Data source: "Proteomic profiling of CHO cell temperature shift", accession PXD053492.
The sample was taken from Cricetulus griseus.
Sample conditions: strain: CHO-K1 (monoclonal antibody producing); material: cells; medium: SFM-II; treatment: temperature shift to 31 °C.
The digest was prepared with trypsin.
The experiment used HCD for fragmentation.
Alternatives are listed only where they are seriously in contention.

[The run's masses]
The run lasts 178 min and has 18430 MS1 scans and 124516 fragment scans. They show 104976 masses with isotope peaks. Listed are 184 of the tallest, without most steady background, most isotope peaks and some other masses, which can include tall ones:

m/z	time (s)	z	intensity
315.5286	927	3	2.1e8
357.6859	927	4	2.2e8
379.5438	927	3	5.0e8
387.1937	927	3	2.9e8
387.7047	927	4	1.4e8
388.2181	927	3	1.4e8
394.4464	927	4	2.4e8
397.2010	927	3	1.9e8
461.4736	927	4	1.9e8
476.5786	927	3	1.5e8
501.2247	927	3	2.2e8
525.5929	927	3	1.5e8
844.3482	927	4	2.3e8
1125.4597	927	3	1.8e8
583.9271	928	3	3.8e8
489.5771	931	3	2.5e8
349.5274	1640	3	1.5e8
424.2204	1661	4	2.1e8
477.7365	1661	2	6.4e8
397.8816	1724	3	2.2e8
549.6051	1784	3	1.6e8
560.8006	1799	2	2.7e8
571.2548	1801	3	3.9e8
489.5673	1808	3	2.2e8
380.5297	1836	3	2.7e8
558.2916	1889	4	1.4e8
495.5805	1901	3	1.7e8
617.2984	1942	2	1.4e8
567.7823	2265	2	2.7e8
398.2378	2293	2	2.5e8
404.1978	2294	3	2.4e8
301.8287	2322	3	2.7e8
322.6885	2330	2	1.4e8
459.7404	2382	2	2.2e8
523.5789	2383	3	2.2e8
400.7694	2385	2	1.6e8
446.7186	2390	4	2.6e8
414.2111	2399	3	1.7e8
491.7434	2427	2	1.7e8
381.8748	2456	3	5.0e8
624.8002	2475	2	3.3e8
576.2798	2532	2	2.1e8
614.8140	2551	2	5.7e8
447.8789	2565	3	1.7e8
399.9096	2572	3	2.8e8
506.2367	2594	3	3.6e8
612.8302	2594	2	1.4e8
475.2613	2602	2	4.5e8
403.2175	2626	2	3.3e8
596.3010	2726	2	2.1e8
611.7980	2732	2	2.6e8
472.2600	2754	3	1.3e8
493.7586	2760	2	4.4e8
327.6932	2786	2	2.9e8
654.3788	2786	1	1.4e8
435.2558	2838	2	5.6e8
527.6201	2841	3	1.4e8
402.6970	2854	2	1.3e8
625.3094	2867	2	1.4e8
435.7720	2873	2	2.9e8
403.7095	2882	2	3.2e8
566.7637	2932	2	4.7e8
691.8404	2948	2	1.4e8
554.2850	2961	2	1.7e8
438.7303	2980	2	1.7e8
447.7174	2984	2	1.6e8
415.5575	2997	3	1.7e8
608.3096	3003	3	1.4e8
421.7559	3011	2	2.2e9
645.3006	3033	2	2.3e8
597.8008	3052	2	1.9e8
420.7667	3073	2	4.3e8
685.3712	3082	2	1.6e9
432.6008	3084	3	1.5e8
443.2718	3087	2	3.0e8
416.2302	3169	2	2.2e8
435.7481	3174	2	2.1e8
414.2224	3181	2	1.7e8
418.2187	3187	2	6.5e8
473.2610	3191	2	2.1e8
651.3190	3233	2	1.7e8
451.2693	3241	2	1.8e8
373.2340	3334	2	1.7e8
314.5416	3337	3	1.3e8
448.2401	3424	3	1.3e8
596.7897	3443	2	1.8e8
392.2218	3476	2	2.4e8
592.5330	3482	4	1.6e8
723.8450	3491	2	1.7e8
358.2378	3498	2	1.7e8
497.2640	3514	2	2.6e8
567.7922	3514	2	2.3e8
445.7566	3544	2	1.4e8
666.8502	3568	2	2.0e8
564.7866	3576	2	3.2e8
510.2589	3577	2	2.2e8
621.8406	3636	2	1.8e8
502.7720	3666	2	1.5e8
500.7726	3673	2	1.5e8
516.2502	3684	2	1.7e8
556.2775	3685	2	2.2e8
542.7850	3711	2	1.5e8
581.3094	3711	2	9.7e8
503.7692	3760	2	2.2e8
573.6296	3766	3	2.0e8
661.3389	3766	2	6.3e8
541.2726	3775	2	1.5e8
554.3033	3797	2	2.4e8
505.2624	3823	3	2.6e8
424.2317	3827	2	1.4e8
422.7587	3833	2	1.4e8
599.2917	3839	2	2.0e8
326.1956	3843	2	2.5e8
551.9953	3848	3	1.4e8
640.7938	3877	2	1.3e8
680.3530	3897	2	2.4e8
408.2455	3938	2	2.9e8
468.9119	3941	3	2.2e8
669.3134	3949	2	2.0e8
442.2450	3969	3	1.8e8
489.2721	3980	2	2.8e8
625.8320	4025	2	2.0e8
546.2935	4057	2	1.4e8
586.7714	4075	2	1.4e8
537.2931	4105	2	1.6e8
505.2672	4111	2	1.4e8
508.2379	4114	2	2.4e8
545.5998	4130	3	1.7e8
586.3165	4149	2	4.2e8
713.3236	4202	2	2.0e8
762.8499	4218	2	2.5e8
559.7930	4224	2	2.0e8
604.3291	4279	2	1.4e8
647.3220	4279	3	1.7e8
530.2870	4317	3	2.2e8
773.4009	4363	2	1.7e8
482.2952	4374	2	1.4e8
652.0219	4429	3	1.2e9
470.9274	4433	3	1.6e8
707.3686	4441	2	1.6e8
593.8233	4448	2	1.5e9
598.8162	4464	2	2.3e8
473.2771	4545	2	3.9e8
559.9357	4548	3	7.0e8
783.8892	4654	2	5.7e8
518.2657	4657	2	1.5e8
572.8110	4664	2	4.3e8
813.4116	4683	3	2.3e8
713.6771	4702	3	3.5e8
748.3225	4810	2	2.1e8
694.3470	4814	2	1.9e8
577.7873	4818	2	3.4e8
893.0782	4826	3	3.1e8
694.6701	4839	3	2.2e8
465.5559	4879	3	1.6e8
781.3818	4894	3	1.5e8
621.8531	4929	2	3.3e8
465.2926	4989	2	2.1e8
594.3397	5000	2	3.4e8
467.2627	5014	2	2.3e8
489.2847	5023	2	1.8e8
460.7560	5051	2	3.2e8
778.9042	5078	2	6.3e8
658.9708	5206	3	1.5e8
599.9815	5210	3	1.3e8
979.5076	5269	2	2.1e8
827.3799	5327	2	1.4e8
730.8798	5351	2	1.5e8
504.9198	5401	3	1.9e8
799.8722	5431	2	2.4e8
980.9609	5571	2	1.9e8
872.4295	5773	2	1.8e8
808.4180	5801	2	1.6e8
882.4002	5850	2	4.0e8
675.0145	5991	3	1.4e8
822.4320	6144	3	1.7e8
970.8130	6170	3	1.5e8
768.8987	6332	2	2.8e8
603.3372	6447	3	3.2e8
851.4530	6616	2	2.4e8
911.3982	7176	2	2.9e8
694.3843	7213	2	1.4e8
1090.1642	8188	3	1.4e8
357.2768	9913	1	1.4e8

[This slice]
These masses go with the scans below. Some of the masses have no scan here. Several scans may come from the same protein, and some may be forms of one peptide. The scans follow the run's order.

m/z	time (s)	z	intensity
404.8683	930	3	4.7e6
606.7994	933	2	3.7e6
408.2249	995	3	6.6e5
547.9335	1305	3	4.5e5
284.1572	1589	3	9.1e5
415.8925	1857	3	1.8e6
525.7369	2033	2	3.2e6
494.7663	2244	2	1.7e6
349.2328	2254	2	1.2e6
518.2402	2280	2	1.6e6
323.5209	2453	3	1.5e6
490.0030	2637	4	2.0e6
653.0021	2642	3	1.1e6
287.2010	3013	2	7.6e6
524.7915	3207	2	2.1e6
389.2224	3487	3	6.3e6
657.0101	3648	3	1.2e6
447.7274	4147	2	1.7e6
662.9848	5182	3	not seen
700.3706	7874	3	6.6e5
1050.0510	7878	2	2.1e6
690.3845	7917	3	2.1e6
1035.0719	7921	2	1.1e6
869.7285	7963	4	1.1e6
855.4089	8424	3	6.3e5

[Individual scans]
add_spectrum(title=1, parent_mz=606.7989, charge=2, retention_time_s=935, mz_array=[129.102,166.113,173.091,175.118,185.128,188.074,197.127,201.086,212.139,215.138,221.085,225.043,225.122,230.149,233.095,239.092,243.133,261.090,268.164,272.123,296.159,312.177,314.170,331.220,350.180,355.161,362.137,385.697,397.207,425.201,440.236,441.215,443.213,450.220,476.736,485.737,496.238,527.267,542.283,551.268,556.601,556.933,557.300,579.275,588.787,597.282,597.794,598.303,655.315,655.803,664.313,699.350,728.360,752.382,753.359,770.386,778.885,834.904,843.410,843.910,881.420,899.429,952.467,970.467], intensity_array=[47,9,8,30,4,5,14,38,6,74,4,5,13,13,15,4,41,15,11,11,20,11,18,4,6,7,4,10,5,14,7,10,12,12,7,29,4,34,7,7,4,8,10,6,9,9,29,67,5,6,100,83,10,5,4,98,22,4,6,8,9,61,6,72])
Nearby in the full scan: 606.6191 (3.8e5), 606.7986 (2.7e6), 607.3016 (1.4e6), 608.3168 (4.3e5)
Assignment: ELAEATASQHR (very strong)
Protein: Nuclear mitotic apparatus protein 1 isoform X2 (Numa1, A0A9J7JDF8)
Labelled peaks: 173.091: int(AT), 175.118: y1, 185.128: int(LA), 201.086: int(AE), 215.138: a2, 225.122: b2-H2O, 243.133: b2, 272.123: int(AEA), 296.159: b3-H2O, 312.177: y2, 314.170: b3, 350.180: y6(2+), 385.697: y7(2+), 425.201: b4-H2O, 440.236: y3, 441.215: y8-H2O(2+), 443.213: b4, 450.220: y8(2+), 476.736: y9-H2O(2+), 485.737: y9(2+), 496.238: b5-H2O, 527.267: y4, 542.283: y10(2+), 597.282: b6-H2O, 597.794: prec-H2O(2+), 598.303: y5, 699.350: y6, 752.382: y7-H2O, 753.359: y7-NH3, 770.386: y7, 881.420: y8-H2O, 899.429: y8, 970.467: y9

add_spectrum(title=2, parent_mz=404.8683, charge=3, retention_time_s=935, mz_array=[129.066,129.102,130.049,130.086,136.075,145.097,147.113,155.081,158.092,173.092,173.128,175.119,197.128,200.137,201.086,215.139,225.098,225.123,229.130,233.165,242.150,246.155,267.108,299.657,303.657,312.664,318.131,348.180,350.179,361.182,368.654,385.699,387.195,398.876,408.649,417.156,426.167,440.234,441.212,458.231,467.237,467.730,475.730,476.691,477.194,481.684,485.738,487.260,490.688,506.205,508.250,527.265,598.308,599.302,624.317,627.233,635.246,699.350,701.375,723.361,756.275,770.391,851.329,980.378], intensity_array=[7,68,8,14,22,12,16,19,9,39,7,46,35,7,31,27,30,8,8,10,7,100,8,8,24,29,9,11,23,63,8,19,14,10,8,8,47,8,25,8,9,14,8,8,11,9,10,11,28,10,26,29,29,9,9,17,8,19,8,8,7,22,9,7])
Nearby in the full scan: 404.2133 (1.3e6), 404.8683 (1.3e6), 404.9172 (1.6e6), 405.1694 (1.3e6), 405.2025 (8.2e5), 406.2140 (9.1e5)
Same neutral mass as scan 1, at another charge and at about the same time. The peaks in common include scan 1's y3, y4, y5, y6, y6(2+), y7, y7(2+) and y9(2+).
Assignment: ELAEATASQHR (very strong)
Protein: Nuclear mitotic apparatus protein 1 isoform X2 (Numa1, A0A9J7JDF8)
Labelled peaks: 158.092: y1-NH3, 175.119: y1, 215.139: a2, 225.123: b2-H2O, 299.657: y5(2+), 350.179: y6(2+), 385.699: y7(2+), 440.234: y3, 441.212: y8-H2O(2+), 485.738: y9(2+), 527.265: y4, 598.308: y5, 699.350: y6, 770.391: y7

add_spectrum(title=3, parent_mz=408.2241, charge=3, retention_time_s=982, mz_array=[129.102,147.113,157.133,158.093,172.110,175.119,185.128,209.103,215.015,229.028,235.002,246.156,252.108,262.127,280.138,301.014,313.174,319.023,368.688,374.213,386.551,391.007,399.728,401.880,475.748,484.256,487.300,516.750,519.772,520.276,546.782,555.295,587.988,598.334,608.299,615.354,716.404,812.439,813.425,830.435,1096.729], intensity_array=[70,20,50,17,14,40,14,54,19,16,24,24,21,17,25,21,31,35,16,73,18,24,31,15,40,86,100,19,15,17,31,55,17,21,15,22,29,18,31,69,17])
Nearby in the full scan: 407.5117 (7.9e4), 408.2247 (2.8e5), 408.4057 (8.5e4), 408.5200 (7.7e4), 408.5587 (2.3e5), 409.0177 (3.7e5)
Assignment: LAAHNTQLQAR (very strong)
Protein: a variant or close relative of Nuclear mitotic apparatus protein 1 isoform X2 (Numa1, A0A9J7JDF8)
Labelled peaks: 157.133: a2, 158.093: y1-NH3, 175.119: y1, 185.128: b2, 209.103: int(AH), 246.156: y2, 252.108: int(HN), 280.138: int(AAH), 368.688: b7(2+), 374.213: y3, 475.748: y8-NH3(2+), 484.256: y8(2+), 487.300: y4, 519.772: y9(2+), 520.276: y9(2+) M+1, 546.782: y10-NH3(2+), 555.295: y10(2+), 598.334: y5-NH3, 615.354: y5, 716.404: y6, 812.439: y7-H2O, 813.425: y7-NH3, 830.435: y7

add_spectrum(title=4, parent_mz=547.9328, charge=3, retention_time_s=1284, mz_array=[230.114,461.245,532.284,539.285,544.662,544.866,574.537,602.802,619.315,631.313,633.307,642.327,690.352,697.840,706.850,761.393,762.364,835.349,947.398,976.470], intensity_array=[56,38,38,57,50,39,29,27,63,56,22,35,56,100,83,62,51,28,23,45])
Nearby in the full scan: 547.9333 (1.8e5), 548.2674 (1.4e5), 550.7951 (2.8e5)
Assignment: TQELGHSQAASASAQR (very strong)
Protein: Nuclear mitotic apparatus protein 1 isoform X2 (Numa1, A0A9J7JDF8)
Labelled peaks: 230.114: b2, 461.245: y4, 532.284: y5, 619.315: y6, 642.327: y13(2+), 690.352: y7, 697.840: y14-H2O(2+), 706.850: y14(2+), 761.393: y8, 762.364: y15-NH3(2+), 976.470: y10

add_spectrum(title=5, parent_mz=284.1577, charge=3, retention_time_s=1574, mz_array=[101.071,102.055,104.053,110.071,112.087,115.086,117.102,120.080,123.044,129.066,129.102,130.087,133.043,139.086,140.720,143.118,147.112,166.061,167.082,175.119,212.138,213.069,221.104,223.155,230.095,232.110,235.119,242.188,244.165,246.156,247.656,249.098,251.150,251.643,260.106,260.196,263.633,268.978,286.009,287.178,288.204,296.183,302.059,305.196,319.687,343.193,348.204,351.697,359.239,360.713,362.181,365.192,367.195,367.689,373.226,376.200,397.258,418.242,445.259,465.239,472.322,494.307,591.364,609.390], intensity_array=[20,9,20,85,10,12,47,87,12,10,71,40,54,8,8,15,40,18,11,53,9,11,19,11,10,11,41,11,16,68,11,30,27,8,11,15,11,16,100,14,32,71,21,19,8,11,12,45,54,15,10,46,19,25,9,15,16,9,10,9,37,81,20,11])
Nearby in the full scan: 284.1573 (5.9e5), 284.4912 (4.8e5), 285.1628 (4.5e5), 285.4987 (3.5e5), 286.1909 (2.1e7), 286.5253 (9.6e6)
Assignment: VC[+57.0215]PPHLK (very strong)
Protein: Nuclear mitotic apparatus protein 1 isoform X2 (Numa1, A0A9J7JDF8)
Labelled peaks: 110.071: imm H, 129.102: y1-H2O, 130.087: y1-NH3, 133.043: imm C(cam), 147.112: y1, 232.110: a2, 242.188: y2-H2O, 247.656: y4(2+), 260.106: b2, 260.196: y2, 296.183: y5(2+), 348.204: int(PHL), 367.689: y6-NH3(2+), 376.200: y6(2+), 397.258: y3, 494.307: y4, 591.364: y5

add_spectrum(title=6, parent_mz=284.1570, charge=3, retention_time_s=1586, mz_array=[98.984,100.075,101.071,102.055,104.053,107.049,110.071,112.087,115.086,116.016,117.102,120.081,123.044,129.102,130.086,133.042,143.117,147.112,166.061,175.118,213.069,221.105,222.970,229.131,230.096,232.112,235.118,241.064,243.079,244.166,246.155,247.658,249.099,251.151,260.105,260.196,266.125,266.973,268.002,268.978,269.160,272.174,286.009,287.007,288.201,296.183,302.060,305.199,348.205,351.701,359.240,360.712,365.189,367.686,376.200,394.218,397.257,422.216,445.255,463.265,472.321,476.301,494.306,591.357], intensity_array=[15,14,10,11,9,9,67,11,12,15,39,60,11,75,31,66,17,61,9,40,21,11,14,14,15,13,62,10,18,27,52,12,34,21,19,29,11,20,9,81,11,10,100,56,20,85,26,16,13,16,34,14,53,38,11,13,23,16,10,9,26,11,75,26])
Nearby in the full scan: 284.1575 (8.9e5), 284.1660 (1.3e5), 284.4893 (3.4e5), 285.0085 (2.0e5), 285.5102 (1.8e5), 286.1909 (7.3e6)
Same precursor as scan 5 and at about the same time. Shared peaks include scan 5's y1, y2, y3, y4, y4(2+), y5, y5(2+) and y6(2+).
Assignment: VC[+57.0215]PPHLK (very strong)
Protein: Nuclear mitotic apparatus protein 1 isoform X2 (Numa1, A0A9J7JDF8)
Labelled peaks: 110.071: imm H, 129.102: y1-H2O, 130.086: y1-NH3, 133.042: imm C(cam), 147.112: y1, 232.112: a2, 247.658: y4(2+), 260.105: b2, 260.196: y2, 296.183: y5(2+), 348.205: int(PHL), 367.686: y6-NH3(2+), 376.200: y6(2+), 397.257: y3, 445.255: int(PPHL), 494.306: y4, 591.357: y5

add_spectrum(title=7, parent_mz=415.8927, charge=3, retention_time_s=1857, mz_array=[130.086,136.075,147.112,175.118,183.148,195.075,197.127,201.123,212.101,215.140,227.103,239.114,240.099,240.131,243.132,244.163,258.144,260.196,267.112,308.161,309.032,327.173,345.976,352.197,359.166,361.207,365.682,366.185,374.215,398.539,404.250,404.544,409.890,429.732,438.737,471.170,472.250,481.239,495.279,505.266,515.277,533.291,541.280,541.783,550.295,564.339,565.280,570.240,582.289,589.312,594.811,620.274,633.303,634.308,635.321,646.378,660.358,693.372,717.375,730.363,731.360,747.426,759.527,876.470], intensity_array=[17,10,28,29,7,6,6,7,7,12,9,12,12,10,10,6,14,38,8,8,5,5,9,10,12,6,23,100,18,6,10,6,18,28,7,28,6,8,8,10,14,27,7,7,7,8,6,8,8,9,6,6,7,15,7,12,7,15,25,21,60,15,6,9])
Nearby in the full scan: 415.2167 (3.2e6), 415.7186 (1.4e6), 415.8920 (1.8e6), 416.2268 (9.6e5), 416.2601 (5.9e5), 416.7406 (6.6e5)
Assignment: QQLETLEKEK (very strong)
Protein: Nuclear mitotic apparatus protein 1 isoform X2 (Numa1, A0A9J7JDF8)
Labelled peaks: 130.086: y1-NH3, 147.112: y1, 239.114: b2-H2O, 240.099: b2-NH3, 258.144: y2-H2O, 352.197: b3-H2O, 374.215: y6(2+), 404.250: y3, 409.890: prec-H2O(3+), 429.732: y7-H2O(2+), 438.737: y7(2+), 481.239: b4-H2O, 495.279: y8(2+), 515.277: y4-H2O, 533.291: y4, 541.280: b9-H2O(2+), 541.783: b9-H2O(2+) M+1, 582.289: b5-H2O, 646.378: y5, 747.426: y6, 876.470: y7

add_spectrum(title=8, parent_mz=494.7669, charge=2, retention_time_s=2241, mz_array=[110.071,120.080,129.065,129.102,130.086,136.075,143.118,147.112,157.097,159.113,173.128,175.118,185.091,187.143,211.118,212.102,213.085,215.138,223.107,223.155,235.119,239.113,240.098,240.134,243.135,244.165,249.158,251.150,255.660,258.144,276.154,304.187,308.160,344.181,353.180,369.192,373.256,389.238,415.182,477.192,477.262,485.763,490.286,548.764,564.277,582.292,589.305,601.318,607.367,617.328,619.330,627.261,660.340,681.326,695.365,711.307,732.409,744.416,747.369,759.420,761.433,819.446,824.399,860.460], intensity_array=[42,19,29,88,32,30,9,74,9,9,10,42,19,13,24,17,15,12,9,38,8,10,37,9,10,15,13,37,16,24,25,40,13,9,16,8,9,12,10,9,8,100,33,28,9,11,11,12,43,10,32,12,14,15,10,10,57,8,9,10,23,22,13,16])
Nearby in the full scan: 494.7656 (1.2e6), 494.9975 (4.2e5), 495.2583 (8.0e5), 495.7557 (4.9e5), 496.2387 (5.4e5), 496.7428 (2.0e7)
Relative to scan 7, the neutral mass is about 257.14 Da lighter. The peaks in common include scan 7's y1. Moved by the same mass: that scan's y4 to 276.154 (y2 here), y5 to 389.238 (y3 here), y6 to 490.286 (y4 here), y7 to 619.330 (y5 here).
Assignment: QQLETLEK (very strong)
Protein: Nuclear mitotic apparatus protein 1 isoform X2 (Numa1, A0A9J7JDF8)
Labelled peaks: 129.102: y1-H2O, 130.086: y1-NH3, 147.112: y1, 239.113: b2-H2O, 240.098: b2-NH3, 258.144: y2-H2O, 276.154: y2, 344.181: int(LET), 353.180: b3-NH3, 389.238: y3, 485.763: prec-H2O(2+), 490.286: y4, 582.292: b5-H2O, 601.318: y5-H2O, 619.330: y5, 695.365: b6-H2O, 732.409: y6, 860.460: y7

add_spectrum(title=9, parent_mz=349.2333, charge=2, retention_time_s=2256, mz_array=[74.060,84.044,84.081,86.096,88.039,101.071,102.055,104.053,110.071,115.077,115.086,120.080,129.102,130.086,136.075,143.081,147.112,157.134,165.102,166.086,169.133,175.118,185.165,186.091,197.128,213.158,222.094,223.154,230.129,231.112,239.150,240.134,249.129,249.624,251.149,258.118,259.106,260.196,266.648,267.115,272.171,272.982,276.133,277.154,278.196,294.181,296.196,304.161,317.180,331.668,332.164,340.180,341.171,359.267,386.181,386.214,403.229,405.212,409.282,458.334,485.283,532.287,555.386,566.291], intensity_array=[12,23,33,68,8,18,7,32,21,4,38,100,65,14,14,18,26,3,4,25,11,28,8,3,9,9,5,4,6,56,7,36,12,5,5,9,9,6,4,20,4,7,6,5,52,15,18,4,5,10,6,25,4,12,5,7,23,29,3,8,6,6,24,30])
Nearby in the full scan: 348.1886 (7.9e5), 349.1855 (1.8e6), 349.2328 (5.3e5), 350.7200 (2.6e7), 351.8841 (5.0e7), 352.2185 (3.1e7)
Assignment: AAPVVLK (very strong)
Protein: Nuclear mitotic apparatus protein 1 isoform X2 (Numa1, A0A9J7JDF8)
Labelled peaks: 84.081: imm K-NH3, 86.096: imm L/I, 115.086: a2, 129.102: y1-H2O, 130.086: y1-NH3, 143.081: b2, 147.112: y1, 240.134: b3, 260.196: y2, 278.196: y5(2+), 296.196: int(PVV), 359.267: y3, 409.282: int(PVVL), 458.334: y4, 555.386: y5

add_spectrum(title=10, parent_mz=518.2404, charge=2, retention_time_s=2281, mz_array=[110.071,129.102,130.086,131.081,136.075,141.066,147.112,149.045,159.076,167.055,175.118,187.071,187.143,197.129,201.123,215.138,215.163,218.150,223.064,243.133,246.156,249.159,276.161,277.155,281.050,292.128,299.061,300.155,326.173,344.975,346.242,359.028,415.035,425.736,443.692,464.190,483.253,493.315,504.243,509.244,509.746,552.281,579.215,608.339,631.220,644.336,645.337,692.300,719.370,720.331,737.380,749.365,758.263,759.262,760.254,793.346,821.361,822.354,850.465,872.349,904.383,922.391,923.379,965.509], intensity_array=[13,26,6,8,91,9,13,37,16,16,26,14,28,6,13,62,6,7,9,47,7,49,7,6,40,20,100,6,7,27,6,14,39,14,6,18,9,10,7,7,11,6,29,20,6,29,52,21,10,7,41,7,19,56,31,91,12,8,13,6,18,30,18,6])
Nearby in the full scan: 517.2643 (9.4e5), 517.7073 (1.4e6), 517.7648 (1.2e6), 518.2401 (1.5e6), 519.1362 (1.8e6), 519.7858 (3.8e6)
Assignment: IETLDC[+57.0215]ER (very strong)
Protein: Nuclear mitotic apparatus protein 1 isoform X2 (Numa1, A0A9J7JDF8)
Labelled peaks: 175.118: y1, 215.138: a2, 243.133: b2, 326.173: b3-H2O, 464.190: y3, 579.215: y4, 692.300: y5, 793.346: y6, 904.383: y7-H2O, 922.391: y7

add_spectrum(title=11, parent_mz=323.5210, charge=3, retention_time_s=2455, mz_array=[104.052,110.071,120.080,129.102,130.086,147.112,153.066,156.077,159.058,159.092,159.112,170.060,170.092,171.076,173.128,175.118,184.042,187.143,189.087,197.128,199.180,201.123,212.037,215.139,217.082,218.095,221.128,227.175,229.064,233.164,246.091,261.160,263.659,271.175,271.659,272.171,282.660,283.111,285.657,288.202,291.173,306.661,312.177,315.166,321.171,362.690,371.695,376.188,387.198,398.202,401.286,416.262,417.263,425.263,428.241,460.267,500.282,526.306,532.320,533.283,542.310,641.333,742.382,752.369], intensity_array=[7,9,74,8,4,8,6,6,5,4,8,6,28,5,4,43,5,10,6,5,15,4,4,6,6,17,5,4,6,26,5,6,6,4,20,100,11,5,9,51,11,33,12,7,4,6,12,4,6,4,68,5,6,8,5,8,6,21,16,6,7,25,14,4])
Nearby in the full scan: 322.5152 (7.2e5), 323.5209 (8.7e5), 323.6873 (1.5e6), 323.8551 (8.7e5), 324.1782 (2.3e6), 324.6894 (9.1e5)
Assignment: ILTDTLHR (very strong)
Protein: HAUS augmin-like complex subunit 7 (H671_xg20649, A0A061HU63)
Labelled peaks: 110.071: imm H, 175.118: y1, 199.180: a2, 227.175: b2, 263.659: y4(2+), 312.177: y2, 321.171: y5(2+), 362.690: y6-H2O(2+), 371.695: y6(2+), 425.263: y3, 428.241: y7(2+), 526.306: y4, 641.333: y5, 742.382: y6

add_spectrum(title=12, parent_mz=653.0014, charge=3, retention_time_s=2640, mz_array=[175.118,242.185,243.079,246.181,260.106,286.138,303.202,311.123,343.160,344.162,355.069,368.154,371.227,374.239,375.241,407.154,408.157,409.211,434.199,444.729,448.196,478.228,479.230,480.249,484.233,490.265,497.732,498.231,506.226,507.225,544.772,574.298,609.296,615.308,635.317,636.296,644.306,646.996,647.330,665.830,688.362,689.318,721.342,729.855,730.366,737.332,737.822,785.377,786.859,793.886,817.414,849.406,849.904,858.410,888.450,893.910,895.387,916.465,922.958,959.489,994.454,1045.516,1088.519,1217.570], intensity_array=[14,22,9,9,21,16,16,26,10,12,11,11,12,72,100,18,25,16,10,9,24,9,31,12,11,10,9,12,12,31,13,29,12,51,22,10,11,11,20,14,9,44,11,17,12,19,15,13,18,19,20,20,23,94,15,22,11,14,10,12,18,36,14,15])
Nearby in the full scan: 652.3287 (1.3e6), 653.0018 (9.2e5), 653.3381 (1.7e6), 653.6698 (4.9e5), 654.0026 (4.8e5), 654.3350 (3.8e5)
Assignment: LKEQQLEEAAKDQEAAR (very strong)
Protein: Nuclear mitotic apparatus protein 1 isoform X2 (Numa1, A0A9J7JDF8)
Labelled peaks: 175.118: y1, 242.185: b2, 371.227: b3, 409.211: y7(2+), 444.729: y8(2+), 480.249: y9(2+), 544.772: y10(2+), 574.298: y5, 609.296: y11(2+), 615.308: y16(3+), 646.996: prec-H2O(3+), 647.330: prec-NH3(3+), 665.830: y12(2+), 689.318: y6, 721.342: y13-NH3(2+), 729.855: y13(2+), 785.377: y14-NH3(2+), 793.886: y14(2+), 817.414: y7, 849.406: y15-H2O(2+), 849.904: y15-NH3(2+), 858.410: y15(2+), 888.450: y8, 959.489: y9, 1088.519: y10, 1217.570: y11

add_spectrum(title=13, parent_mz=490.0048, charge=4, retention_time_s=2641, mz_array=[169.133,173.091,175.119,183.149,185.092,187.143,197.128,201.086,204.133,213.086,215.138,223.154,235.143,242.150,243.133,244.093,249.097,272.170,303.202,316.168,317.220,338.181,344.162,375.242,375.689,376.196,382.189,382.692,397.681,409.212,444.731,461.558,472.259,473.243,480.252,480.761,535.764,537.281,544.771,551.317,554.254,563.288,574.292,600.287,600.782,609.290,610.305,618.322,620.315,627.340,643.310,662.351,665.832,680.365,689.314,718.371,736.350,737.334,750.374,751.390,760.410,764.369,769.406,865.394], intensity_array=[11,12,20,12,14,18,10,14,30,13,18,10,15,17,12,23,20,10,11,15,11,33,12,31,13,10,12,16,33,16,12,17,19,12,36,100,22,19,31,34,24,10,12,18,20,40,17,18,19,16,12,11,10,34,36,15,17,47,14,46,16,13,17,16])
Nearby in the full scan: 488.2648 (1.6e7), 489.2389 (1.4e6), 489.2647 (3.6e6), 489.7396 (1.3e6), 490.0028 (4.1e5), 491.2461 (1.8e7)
The same neutral mass as scan 12, at another charge and at about the same time. Shared peaks include scan 12's y5, y6, y7(2+), y8(2+), y9(2+), y10(2+), y11(2+) and y12(2+).
Assignment: LKEQQLEEAAKDQEAAR (very strong)
Protein: Nuclear mitotic apparatus protein 1 isoform X2 (Numa1, A0A9J7JDF8)
Labelled peaks: 175.119: y1, 409.212: y7(2+), 444.731: y8(2+), 480.252: y9(2+), 535.764: y10-H2O(2+), 544.771: y10(2+), 574.292: y5, 600.287: y11-H2O(2+), 600.782: y11-NH3(2+), 609.290: y11(2+), 627.340: b5, 665.832: y12(2+), 689.314: y6

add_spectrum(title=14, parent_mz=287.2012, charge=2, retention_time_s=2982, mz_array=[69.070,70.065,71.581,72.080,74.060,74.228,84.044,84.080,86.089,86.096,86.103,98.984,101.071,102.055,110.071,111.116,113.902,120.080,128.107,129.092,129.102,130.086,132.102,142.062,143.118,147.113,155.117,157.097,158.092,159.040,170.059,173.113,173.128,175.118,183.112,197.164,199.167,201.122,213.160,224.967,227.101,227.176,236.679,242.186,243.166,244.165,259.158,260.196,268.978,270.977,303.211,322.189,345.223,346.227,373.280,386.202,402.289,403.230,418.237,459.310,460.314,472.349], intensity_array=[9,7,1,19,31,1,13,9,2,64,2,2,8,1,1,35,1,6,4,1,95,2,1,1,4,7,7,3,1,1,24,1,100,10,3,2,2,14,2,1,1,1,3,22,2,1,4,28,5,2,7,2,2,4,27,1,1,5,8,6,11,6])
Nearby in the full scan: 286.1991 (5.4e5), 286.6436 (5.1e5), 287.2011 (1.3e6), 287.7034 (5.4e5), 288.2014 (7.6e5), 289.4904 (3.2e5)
Assignment: not identified

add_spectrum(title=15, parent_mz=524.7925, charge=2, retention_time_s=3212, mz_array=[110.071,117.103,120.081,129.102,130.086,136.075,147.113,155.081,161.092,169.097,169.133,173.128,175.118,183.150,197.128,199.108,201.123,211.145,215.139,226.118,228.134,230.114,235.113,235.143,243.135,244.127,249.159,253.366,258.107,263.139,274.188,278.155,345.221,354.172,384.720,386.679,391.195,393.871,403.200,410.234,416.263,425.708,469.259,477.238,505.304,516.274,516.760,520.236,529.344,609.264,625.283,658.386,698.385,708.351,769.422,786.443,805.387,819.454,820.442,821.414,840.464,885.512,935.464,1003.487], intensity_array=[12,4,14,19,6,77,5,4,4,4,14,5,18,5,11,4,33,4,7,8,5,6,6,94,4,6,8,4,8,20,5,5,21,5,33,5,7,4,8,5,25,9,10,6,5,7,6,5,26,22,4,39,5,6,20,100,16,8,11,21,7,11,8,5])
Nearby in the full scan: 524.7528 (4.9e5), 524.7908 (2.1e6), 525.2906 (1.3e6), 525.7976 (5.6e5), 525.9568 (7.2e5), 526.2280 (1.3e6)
Assignment: YVQELAAVR (very strong)
Protein: Nuclear mitotic apparatus protein 1 isoform X2 (Numa1, A0A9J7JDF8)
Labelled peaks: 136.075: imm Y, 175.118: y1, 215.139: int(EL-CO), 228.134: int(VQ), 230.114: int(QE-CO), 235.143: a2, 243.135: int(EL), 258.107: int(QE), 263.139: b2, 274.188: y2, 345.221: y3, 384.720: y7-H2O(2+), 391.195: b3, 416.263: y4, 516.274: prec-NH3(2+), 520.236: b4, 529.344: y5, 658.386: y6, 769.422: y7-NH3, 786.443: y7, 885.512: y8

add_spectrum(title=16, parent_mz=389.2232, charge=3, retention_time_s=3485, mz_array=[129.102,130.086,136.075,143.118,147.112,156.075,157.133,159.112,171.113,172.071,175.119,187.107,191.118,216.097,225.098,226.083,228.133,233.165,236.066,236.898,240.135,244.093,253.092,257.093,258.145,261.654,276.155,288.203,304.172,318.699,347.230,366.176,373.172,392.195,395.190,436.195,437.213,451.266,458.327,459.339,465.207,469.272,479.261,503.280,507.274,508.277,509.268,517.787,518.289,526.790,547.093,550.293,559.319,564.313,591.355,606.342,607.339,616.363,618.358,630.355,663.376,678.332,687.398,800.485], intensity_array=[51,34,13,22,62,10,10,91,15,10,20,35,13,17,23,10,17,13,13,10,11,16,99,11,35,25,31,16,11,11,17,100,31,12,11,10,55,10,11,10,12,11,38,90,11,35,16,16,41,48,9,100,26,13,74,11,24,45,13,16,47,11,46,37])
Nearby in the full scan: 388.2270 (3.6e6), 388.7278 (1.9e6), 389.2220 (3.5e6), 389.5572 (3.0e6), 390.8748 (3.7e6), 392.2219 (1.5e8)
Assignment: IDHLALLNEK (very strong)
Protein: Nuclear mitotic apparatus protein 1 isoform X2 (Numa1, A0A9J7JDF8)
Labelled peaks: 129.102: y1-H2O, 130.086: y1-NH3, 147.112: y1, 216.097: int(NE-CO), 225.098: int(DH-CO), 226.083: int(NE-H2O), 228.133: int(LN), 240.135: b4(2+), 244.093: int(NE), 253.092: int(DH), 258.145: y2-H2O, 276.155: y2, 366.176: b3, 373.172: y3-NH3, 437.213: int(DHLA), 451.266: a4, 469.272: y8(2+), 479.261: b4, 503.280: y4, 517.787: y9-H2O(2+), 526.790: y9(2+), 550.293: b5, 616.363: y5, 663.376: b6, 687.398: y6, 800.485: y7

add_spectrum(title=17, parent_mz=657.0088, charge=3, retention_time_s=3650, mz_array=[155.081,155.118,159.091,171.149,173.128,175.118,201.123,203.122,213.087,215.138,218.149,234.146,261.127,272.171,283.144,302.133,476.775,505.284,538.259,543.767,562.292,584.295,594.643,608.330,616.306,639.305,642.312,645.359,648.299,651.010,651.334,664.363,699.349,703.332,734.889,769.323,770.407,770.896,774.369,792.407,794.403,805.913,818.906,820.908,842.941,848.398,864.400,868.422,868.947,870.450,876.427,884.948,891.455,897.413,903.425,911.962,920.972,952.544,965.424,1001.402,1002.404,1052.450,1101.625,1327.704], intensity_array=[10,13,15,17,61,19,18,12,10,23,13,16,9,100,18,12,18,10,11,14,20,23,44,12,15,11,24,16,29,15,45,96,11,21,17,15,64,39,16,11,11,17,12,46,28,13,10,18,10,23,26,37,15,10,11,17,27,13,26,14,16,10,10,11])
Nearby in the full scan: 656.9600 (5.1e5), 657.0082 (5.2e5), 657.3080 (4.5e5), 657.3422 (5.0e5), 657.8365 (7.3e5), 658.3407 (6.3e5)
Assignment: KTEAPDPEVEALRAEVSK (very strong)
Protein: Nuclear mitotic apparatus protein 1 isoform X2 (Numa1, A0A9J7JDF8)
Labelled peaks: 234.146: y2, 302.133: int(TEA), 642.312: b6, 651.010: prec-H2O(3+), 651.334: prec-NH3(3+), 664.363: y12(2+), 770.407: y14(2+), 805.913: y15(2+), 818.906: b15(2+), 870.450: y16(2+), 911.962: b17(2+), 920.972: y17(2+), 1101.625: y10, 1327.704: y12

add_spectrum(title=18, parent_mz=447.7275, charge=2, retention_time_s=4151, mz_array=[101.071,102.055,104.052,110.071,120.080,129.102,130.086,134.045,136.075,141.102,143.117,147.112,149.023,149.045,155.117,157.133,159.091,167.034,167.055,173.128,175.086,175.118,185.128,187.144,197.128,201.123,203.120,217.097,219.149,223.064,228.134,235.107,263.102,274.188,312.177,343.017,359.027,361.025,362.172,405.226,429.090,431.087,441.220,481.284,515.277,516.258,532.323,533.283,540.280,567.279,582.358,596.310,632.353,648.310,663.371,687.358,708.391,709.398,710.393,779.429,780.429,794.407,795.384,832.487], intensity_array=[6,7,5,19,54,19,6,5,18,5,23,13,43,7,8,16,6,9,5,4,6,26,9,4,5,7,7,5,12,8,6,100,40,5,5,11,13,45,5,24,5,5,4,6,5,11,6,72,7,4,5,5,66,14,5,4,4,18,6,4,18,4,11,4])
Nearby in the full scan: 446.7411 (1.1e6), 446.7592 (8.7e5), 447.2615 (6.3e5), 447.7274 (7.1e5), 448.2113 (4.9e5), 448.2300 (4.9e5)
Assignment: DFVQMVR (very strong)
Protein: Ubiquitin-associated and SH3 domain-containing protein B (A0A8C2MYV9)
Labelled peaks: 101.071: imm Q, 104.052: imm M, 120.080: imm F, 175.118: y1, 228.134: int(VQ), 235.107: a2, 263.102: b2, 274.188: y2, 362.172: b3, 405.226: y3, 515.277: y4-H2O, 516.258: y4-NH3, 533.283: y4, 632.353: y5, 779.429: y6

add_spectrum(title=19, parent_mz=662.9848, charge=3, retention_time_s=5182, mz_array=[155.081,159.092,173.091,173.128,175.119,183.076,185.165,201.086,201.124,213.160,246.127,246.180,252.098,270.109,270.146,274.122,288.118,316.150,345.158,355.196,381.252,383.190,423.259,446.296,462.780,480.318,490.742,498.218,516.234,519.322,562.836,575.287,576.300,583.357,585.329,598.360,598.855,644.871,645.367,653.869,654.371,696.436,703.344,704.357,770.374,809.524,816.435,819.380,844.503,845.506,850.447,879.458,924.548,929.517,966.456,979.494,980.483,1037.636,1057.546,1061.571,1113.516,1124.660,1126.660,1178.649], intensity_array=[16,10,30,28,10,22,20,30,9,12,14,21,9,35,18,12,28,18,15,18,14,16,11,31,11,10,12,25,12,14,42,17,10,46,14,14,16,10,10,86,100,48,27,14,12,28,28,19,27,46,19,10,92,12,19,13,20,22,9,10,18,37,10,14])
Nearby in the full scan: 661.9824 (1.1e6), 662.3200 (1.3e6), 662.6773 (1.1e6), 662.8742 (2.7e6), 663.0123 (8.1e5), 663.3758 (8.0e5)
Assignment: VNEDSGDTPGEDAVVILEK (weak)
Protein: m7GpppX diphosphatase (Dcps, G3HFJ1), if the peptide is right
Labelled peaks: 585.329: y11(2+)
Another precursor seems to contribute: EASIDILHSIVK [z=2] - 201.086: b2, 246.180: y2, 288.118: b3, 446.296: y4, 516.234: b5, 583.357: y5, 696.436: y6, 809.524: y7, 879.458: b8, 924.548: y8, 1037.636: y9, 1124.660: y10, 1178.649: b11

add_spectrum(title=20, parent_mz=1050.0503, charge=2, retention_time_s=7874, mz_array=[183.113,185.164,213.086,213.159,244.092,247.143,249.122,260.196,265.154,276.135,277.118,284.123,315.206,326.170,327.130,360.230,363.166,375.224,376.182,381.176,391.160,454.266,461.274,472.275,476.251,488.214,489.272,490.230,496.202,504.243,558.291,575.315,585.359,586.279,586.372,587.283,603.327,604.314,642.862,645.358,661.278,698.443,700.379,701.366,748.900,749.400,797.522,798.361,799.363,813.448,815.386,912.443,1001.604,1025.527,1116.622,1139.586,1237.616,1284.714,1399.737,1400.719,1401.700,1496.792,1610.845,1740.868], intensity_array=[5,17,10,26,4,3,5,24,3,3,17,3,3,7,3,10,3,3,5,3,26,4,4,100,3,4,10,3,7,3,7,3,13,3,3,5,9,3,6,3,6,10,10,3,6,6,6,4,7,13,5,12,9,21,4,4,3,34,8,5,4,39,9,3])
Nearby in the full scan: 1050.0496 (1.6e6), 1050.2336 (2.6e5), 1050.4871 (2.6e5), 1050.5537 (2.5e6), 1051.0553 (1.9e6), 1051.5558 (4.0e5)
Assignment: IVFENPDPADGFVLIPDLK (very strong)
Protein: m7GpppX diphosphatase (Dcps, G3HFJ1)
Labelled peaks: 185.164: a2, 213.086: int(PD), 213.159: b2, 244.092: int(EN), 247.143: int(VF), 249.122: int(FE-CO), 260.196: y2, 277.118: int(FE), 284.123: int(DPA), 326.170: int(IPD), 327.130: int(NPD), 360.230: b3, 375.224: y3, 376.182: int(VFE), 381.176: int(PDPA), 391.160: int(FEN), 454.266: y4-H2O, 461.274: a4, 472.275: y4, 488.214: int(FENP), 489.272: b4, 490.230: int(VFEN), 496.202: int(PDPAD), 585.359: y5, 586.279: b5-NH3, 587.283: int(PADGFV), 642.862: y12(2+), 698.443: y6, 748.900: y14(2+), 749.400: y14(2+) M+1, 797.522: y7, 798.361: b7-NH3, 815.386: b7, 912.443: b8, 1001.604: y9, 1116.622: y10, 1284.714: y12, 1399.737: y13, 1496.792: y14, 1610.845: y15

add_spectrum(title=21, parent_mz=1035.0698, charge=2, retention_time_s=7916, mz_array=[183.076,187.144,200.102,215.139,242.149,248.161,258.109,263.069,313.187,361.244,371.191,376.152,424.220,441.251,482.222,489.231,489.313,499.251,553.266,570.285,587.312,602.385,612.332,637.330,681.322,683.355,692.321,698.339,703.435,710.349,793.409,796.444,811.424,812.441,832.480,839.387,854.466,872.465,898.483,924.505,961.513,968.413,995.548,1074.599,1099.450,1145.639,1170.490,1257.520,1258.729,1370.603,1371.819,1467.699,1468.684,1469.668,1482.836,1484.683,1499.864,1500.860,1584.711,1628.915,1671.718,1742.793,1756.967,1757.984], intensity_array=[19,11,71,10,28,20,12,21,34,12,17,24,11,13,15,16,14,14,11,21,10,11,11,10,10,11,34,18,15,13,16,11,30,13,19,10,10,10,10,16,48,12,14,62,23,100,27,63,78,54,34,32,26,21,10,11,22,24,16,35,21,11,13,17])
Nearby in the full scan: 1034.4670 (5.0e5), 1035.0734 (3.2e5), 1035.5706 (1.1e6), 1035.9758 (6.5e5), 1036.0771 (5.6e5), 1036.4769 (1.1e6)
Assignment: AQLQEQLLALEETLQITK (very strong)
Protein: Nuclear mitotic apparatus protein 1 isoform X2 (Numa1, A0A9J7JDF8)
Labelled peaks: 183.076: b2-NH3, 187.144: int(TL-CO), 200.102: b2, 215.139: int(TL), 242.149: int(QL), 248.161: y2, 258.109: int(QE), 313.187: b3, 361.244: y3, 371.191: int(LQE), 424.220: b4-NH3, 441.251: b4, 499.251: int(QLQE), 553.266: b5-NH3, 570.285: b5, 602.385: y5, 681.322: b6-NH3, 698.339: b6, 703.435: y6, 793.409: b7-H2O, 811.424: b7, 832.480: y7, 924.505: b8, 961.513: y8, 995.548: b9, 1074.599: y9, 1145.639: y10, 1258.729: y11, 1371.819: y12, 1482.836: y13-NH3, 1499.864: y13, 1500.860: y13 M+1, 1628.915: y14, 1756.967: y15, 1757.984: y15 M+1

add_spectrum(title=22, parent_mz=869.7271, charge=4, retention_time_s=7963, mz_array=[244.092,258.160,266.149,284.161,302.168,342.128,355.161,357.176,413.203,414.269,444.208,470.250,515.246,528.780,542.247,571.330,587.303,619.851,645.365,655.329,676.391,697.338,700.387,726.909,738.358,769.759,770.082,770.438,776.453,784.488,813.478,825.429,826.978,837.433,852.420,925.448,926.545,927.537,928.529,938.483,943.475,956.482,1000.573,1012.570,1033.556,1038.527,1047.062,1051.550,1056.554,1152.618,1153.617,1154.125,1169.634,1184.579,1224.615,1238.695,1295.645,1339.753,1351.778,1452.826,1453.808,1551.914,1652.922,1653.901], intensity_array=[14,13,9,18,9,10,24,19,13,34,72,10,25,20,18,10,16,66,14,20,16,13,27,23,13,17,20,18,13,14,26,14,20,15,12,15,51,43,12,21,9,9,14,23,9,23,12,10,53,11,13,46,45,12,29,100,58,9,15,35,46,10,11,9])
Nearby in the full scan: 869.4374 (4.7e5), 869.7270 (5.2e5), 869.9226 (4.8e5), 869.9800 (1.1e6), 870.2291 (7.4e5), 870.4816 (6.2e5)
Assignment: TKDELLLNELPSVEELTVTLPEDIELKPLGK (strong)
Protein: H/ACA ribonucleoprotein complex non-core subunit NAF1 (Naf1, A0A9J7EX58)
Labelled peaks: 244.092: int(NE), 266.149: int(PSV-H2O), 284.161: int(PSV), 302.168: int(TVT), 342.128: int(PED), 357.176: int(LNE), 413.203: int(PSVE), 414.269: y4, 528.780: b9(2+), 542.247: int(PSVEE), 571.330: y10(2+), 587.303: b5, 619.851: y11(2+), 655.329: int(PSVEEL), 676.391: y12(2+), 697.338: int(PEDIEL), 700.387: b6, 726.909: b13(2+), 769.759: y21(3+), 776.453: y14(2+), 784.488: y7, 813.478: b7, 826.978: y15(2+), 1012.570: y18(2+), 1038.527: b9-H2O, 1056.554: b9, 1152.618: b10-NH3, 1153.617: b10-NH3 M+1, 1154.125: y21(2+), 1169.634: b10, 1238.695: y11, 1351.778: y12, 1452.826: y13, 1551.914: y14, 1652.922: y15

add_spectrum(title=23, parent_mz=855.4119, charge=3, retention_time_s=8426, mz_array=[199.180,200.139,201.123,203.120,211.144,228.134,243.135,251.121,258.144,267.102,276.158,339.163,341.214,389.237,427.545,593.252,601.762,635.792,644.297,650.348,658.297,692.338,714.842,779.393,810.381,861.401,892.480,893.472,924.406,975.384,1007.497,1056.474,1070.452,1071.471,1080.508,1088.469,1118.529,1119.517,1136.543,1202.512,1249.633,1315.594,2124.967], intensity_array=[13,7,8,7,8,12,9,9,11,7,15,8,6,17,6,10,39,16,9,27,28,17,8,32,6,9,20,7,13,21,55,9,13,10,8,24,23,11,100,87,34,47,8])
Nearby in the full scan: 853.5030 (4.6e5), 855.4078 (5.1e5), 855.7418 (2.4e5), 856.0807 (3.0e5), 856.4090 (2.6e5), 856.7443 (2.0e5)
Assignment: FMLDHEDSLNLIEDLENFLEK (very strong)
Protein: Nuclear mitotic apparatus protein 1 isoform X2 (Numa1, A0A9J7JDF8)
Labelled peaks: 200.139: int(LN-CO), 201.123: int(SL), 228.134: int(LN), 243.135: int(IE), 251.121: a2, 258.144: y2-H2O, 276.158: y2, 389.237: y3, 593.252: b10-NH3(2+), 601.762: b10(2+), 644.297: b5, 650.348: y5, 658.297: b11(2+), 714.842: b12(2+), 779.393: y6, 892.480: y7, 975.384: b8, 1007.497: y8, 1070.452: b9-H2O, 1088.469: b9, 1118.529: y9-H2O, 1119.517: y9-NH3, 1136.543: y9, 1202.512: b10, 1249.633: y10, 1315.594: b11

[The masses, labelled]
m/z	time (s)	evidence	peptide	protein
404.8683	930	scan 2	ELAEATASQHR	Numa1
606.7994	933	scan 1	ELAEATASQHR	Numa1
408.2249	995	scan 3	LAAHNTQLQAR	a variant or close relative of Numa1
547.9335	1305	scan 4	TQELGHSQAASASAQR	Numa1
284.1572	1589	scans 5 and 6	VC[+57.0215]PPHLK	Numa1
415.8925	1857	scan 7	QQLETLEKEK	Numa1
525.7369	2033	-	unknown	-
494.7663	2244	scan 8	QQLETLEK	Numa1
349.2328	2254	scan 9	AAPVVLK	Numa1
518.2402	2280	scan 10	IETLDC[+57.0215]ER	Numa1
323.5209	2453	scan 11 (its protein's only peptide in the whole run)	ILTDTLHR	HAUS augmin-like complex subunit 7 (A0A061HU63) (rests on one peptide)
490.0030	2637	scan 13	LKEQQLEEAAKDQEAAR	Numa1
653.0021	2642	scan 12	LKEQQLEEAAKDQEAAR	Numa1
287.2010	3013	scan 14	unknown	-
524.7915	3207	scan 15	YVQELAAVR	Numa1
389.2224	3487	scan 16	IDHLALLNEK	Numa1
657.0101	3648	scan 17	KTEAPDPEVEALRAEVSK	Numa1
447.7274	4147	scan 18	DFVQMVR	Ubiquitin-associated and SH3 domain-containing protein B (A0A8C2MYV9)
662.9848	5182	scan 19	VNEDSGDTPGEDAVVILEK (uncertain)	Dcps, if the peptide is right
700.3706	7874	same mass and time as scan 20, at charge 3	IVFENPDPADGFVLIPDLK	Dcps
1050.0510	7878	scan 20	IVFENPDPADGFVLIPDLK	Dcps
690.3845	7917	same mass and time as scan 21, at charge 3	AQLQEQLLALEETLQITK	Numa1
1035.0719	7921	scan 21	AQLQEQLLALEETLQITK	Numa1
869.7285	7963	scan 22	TKDELLLNELPSVEELTVTLPEDIELKPLGK	Naf1
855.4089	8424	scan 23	FMLDHEDSLNLIEDLENFLEK	Numa1

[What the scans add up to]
- Scans 1, 2, 3, 4, 5, 6, 7, 8, 9, 10, 12, 13, 15, 16, 17, 21 and 23: 14 peptides of Nuclear mitotic apparatus protein 1 isoform X2 (Numa1, A0A9J7JDF8) or of its close relatives.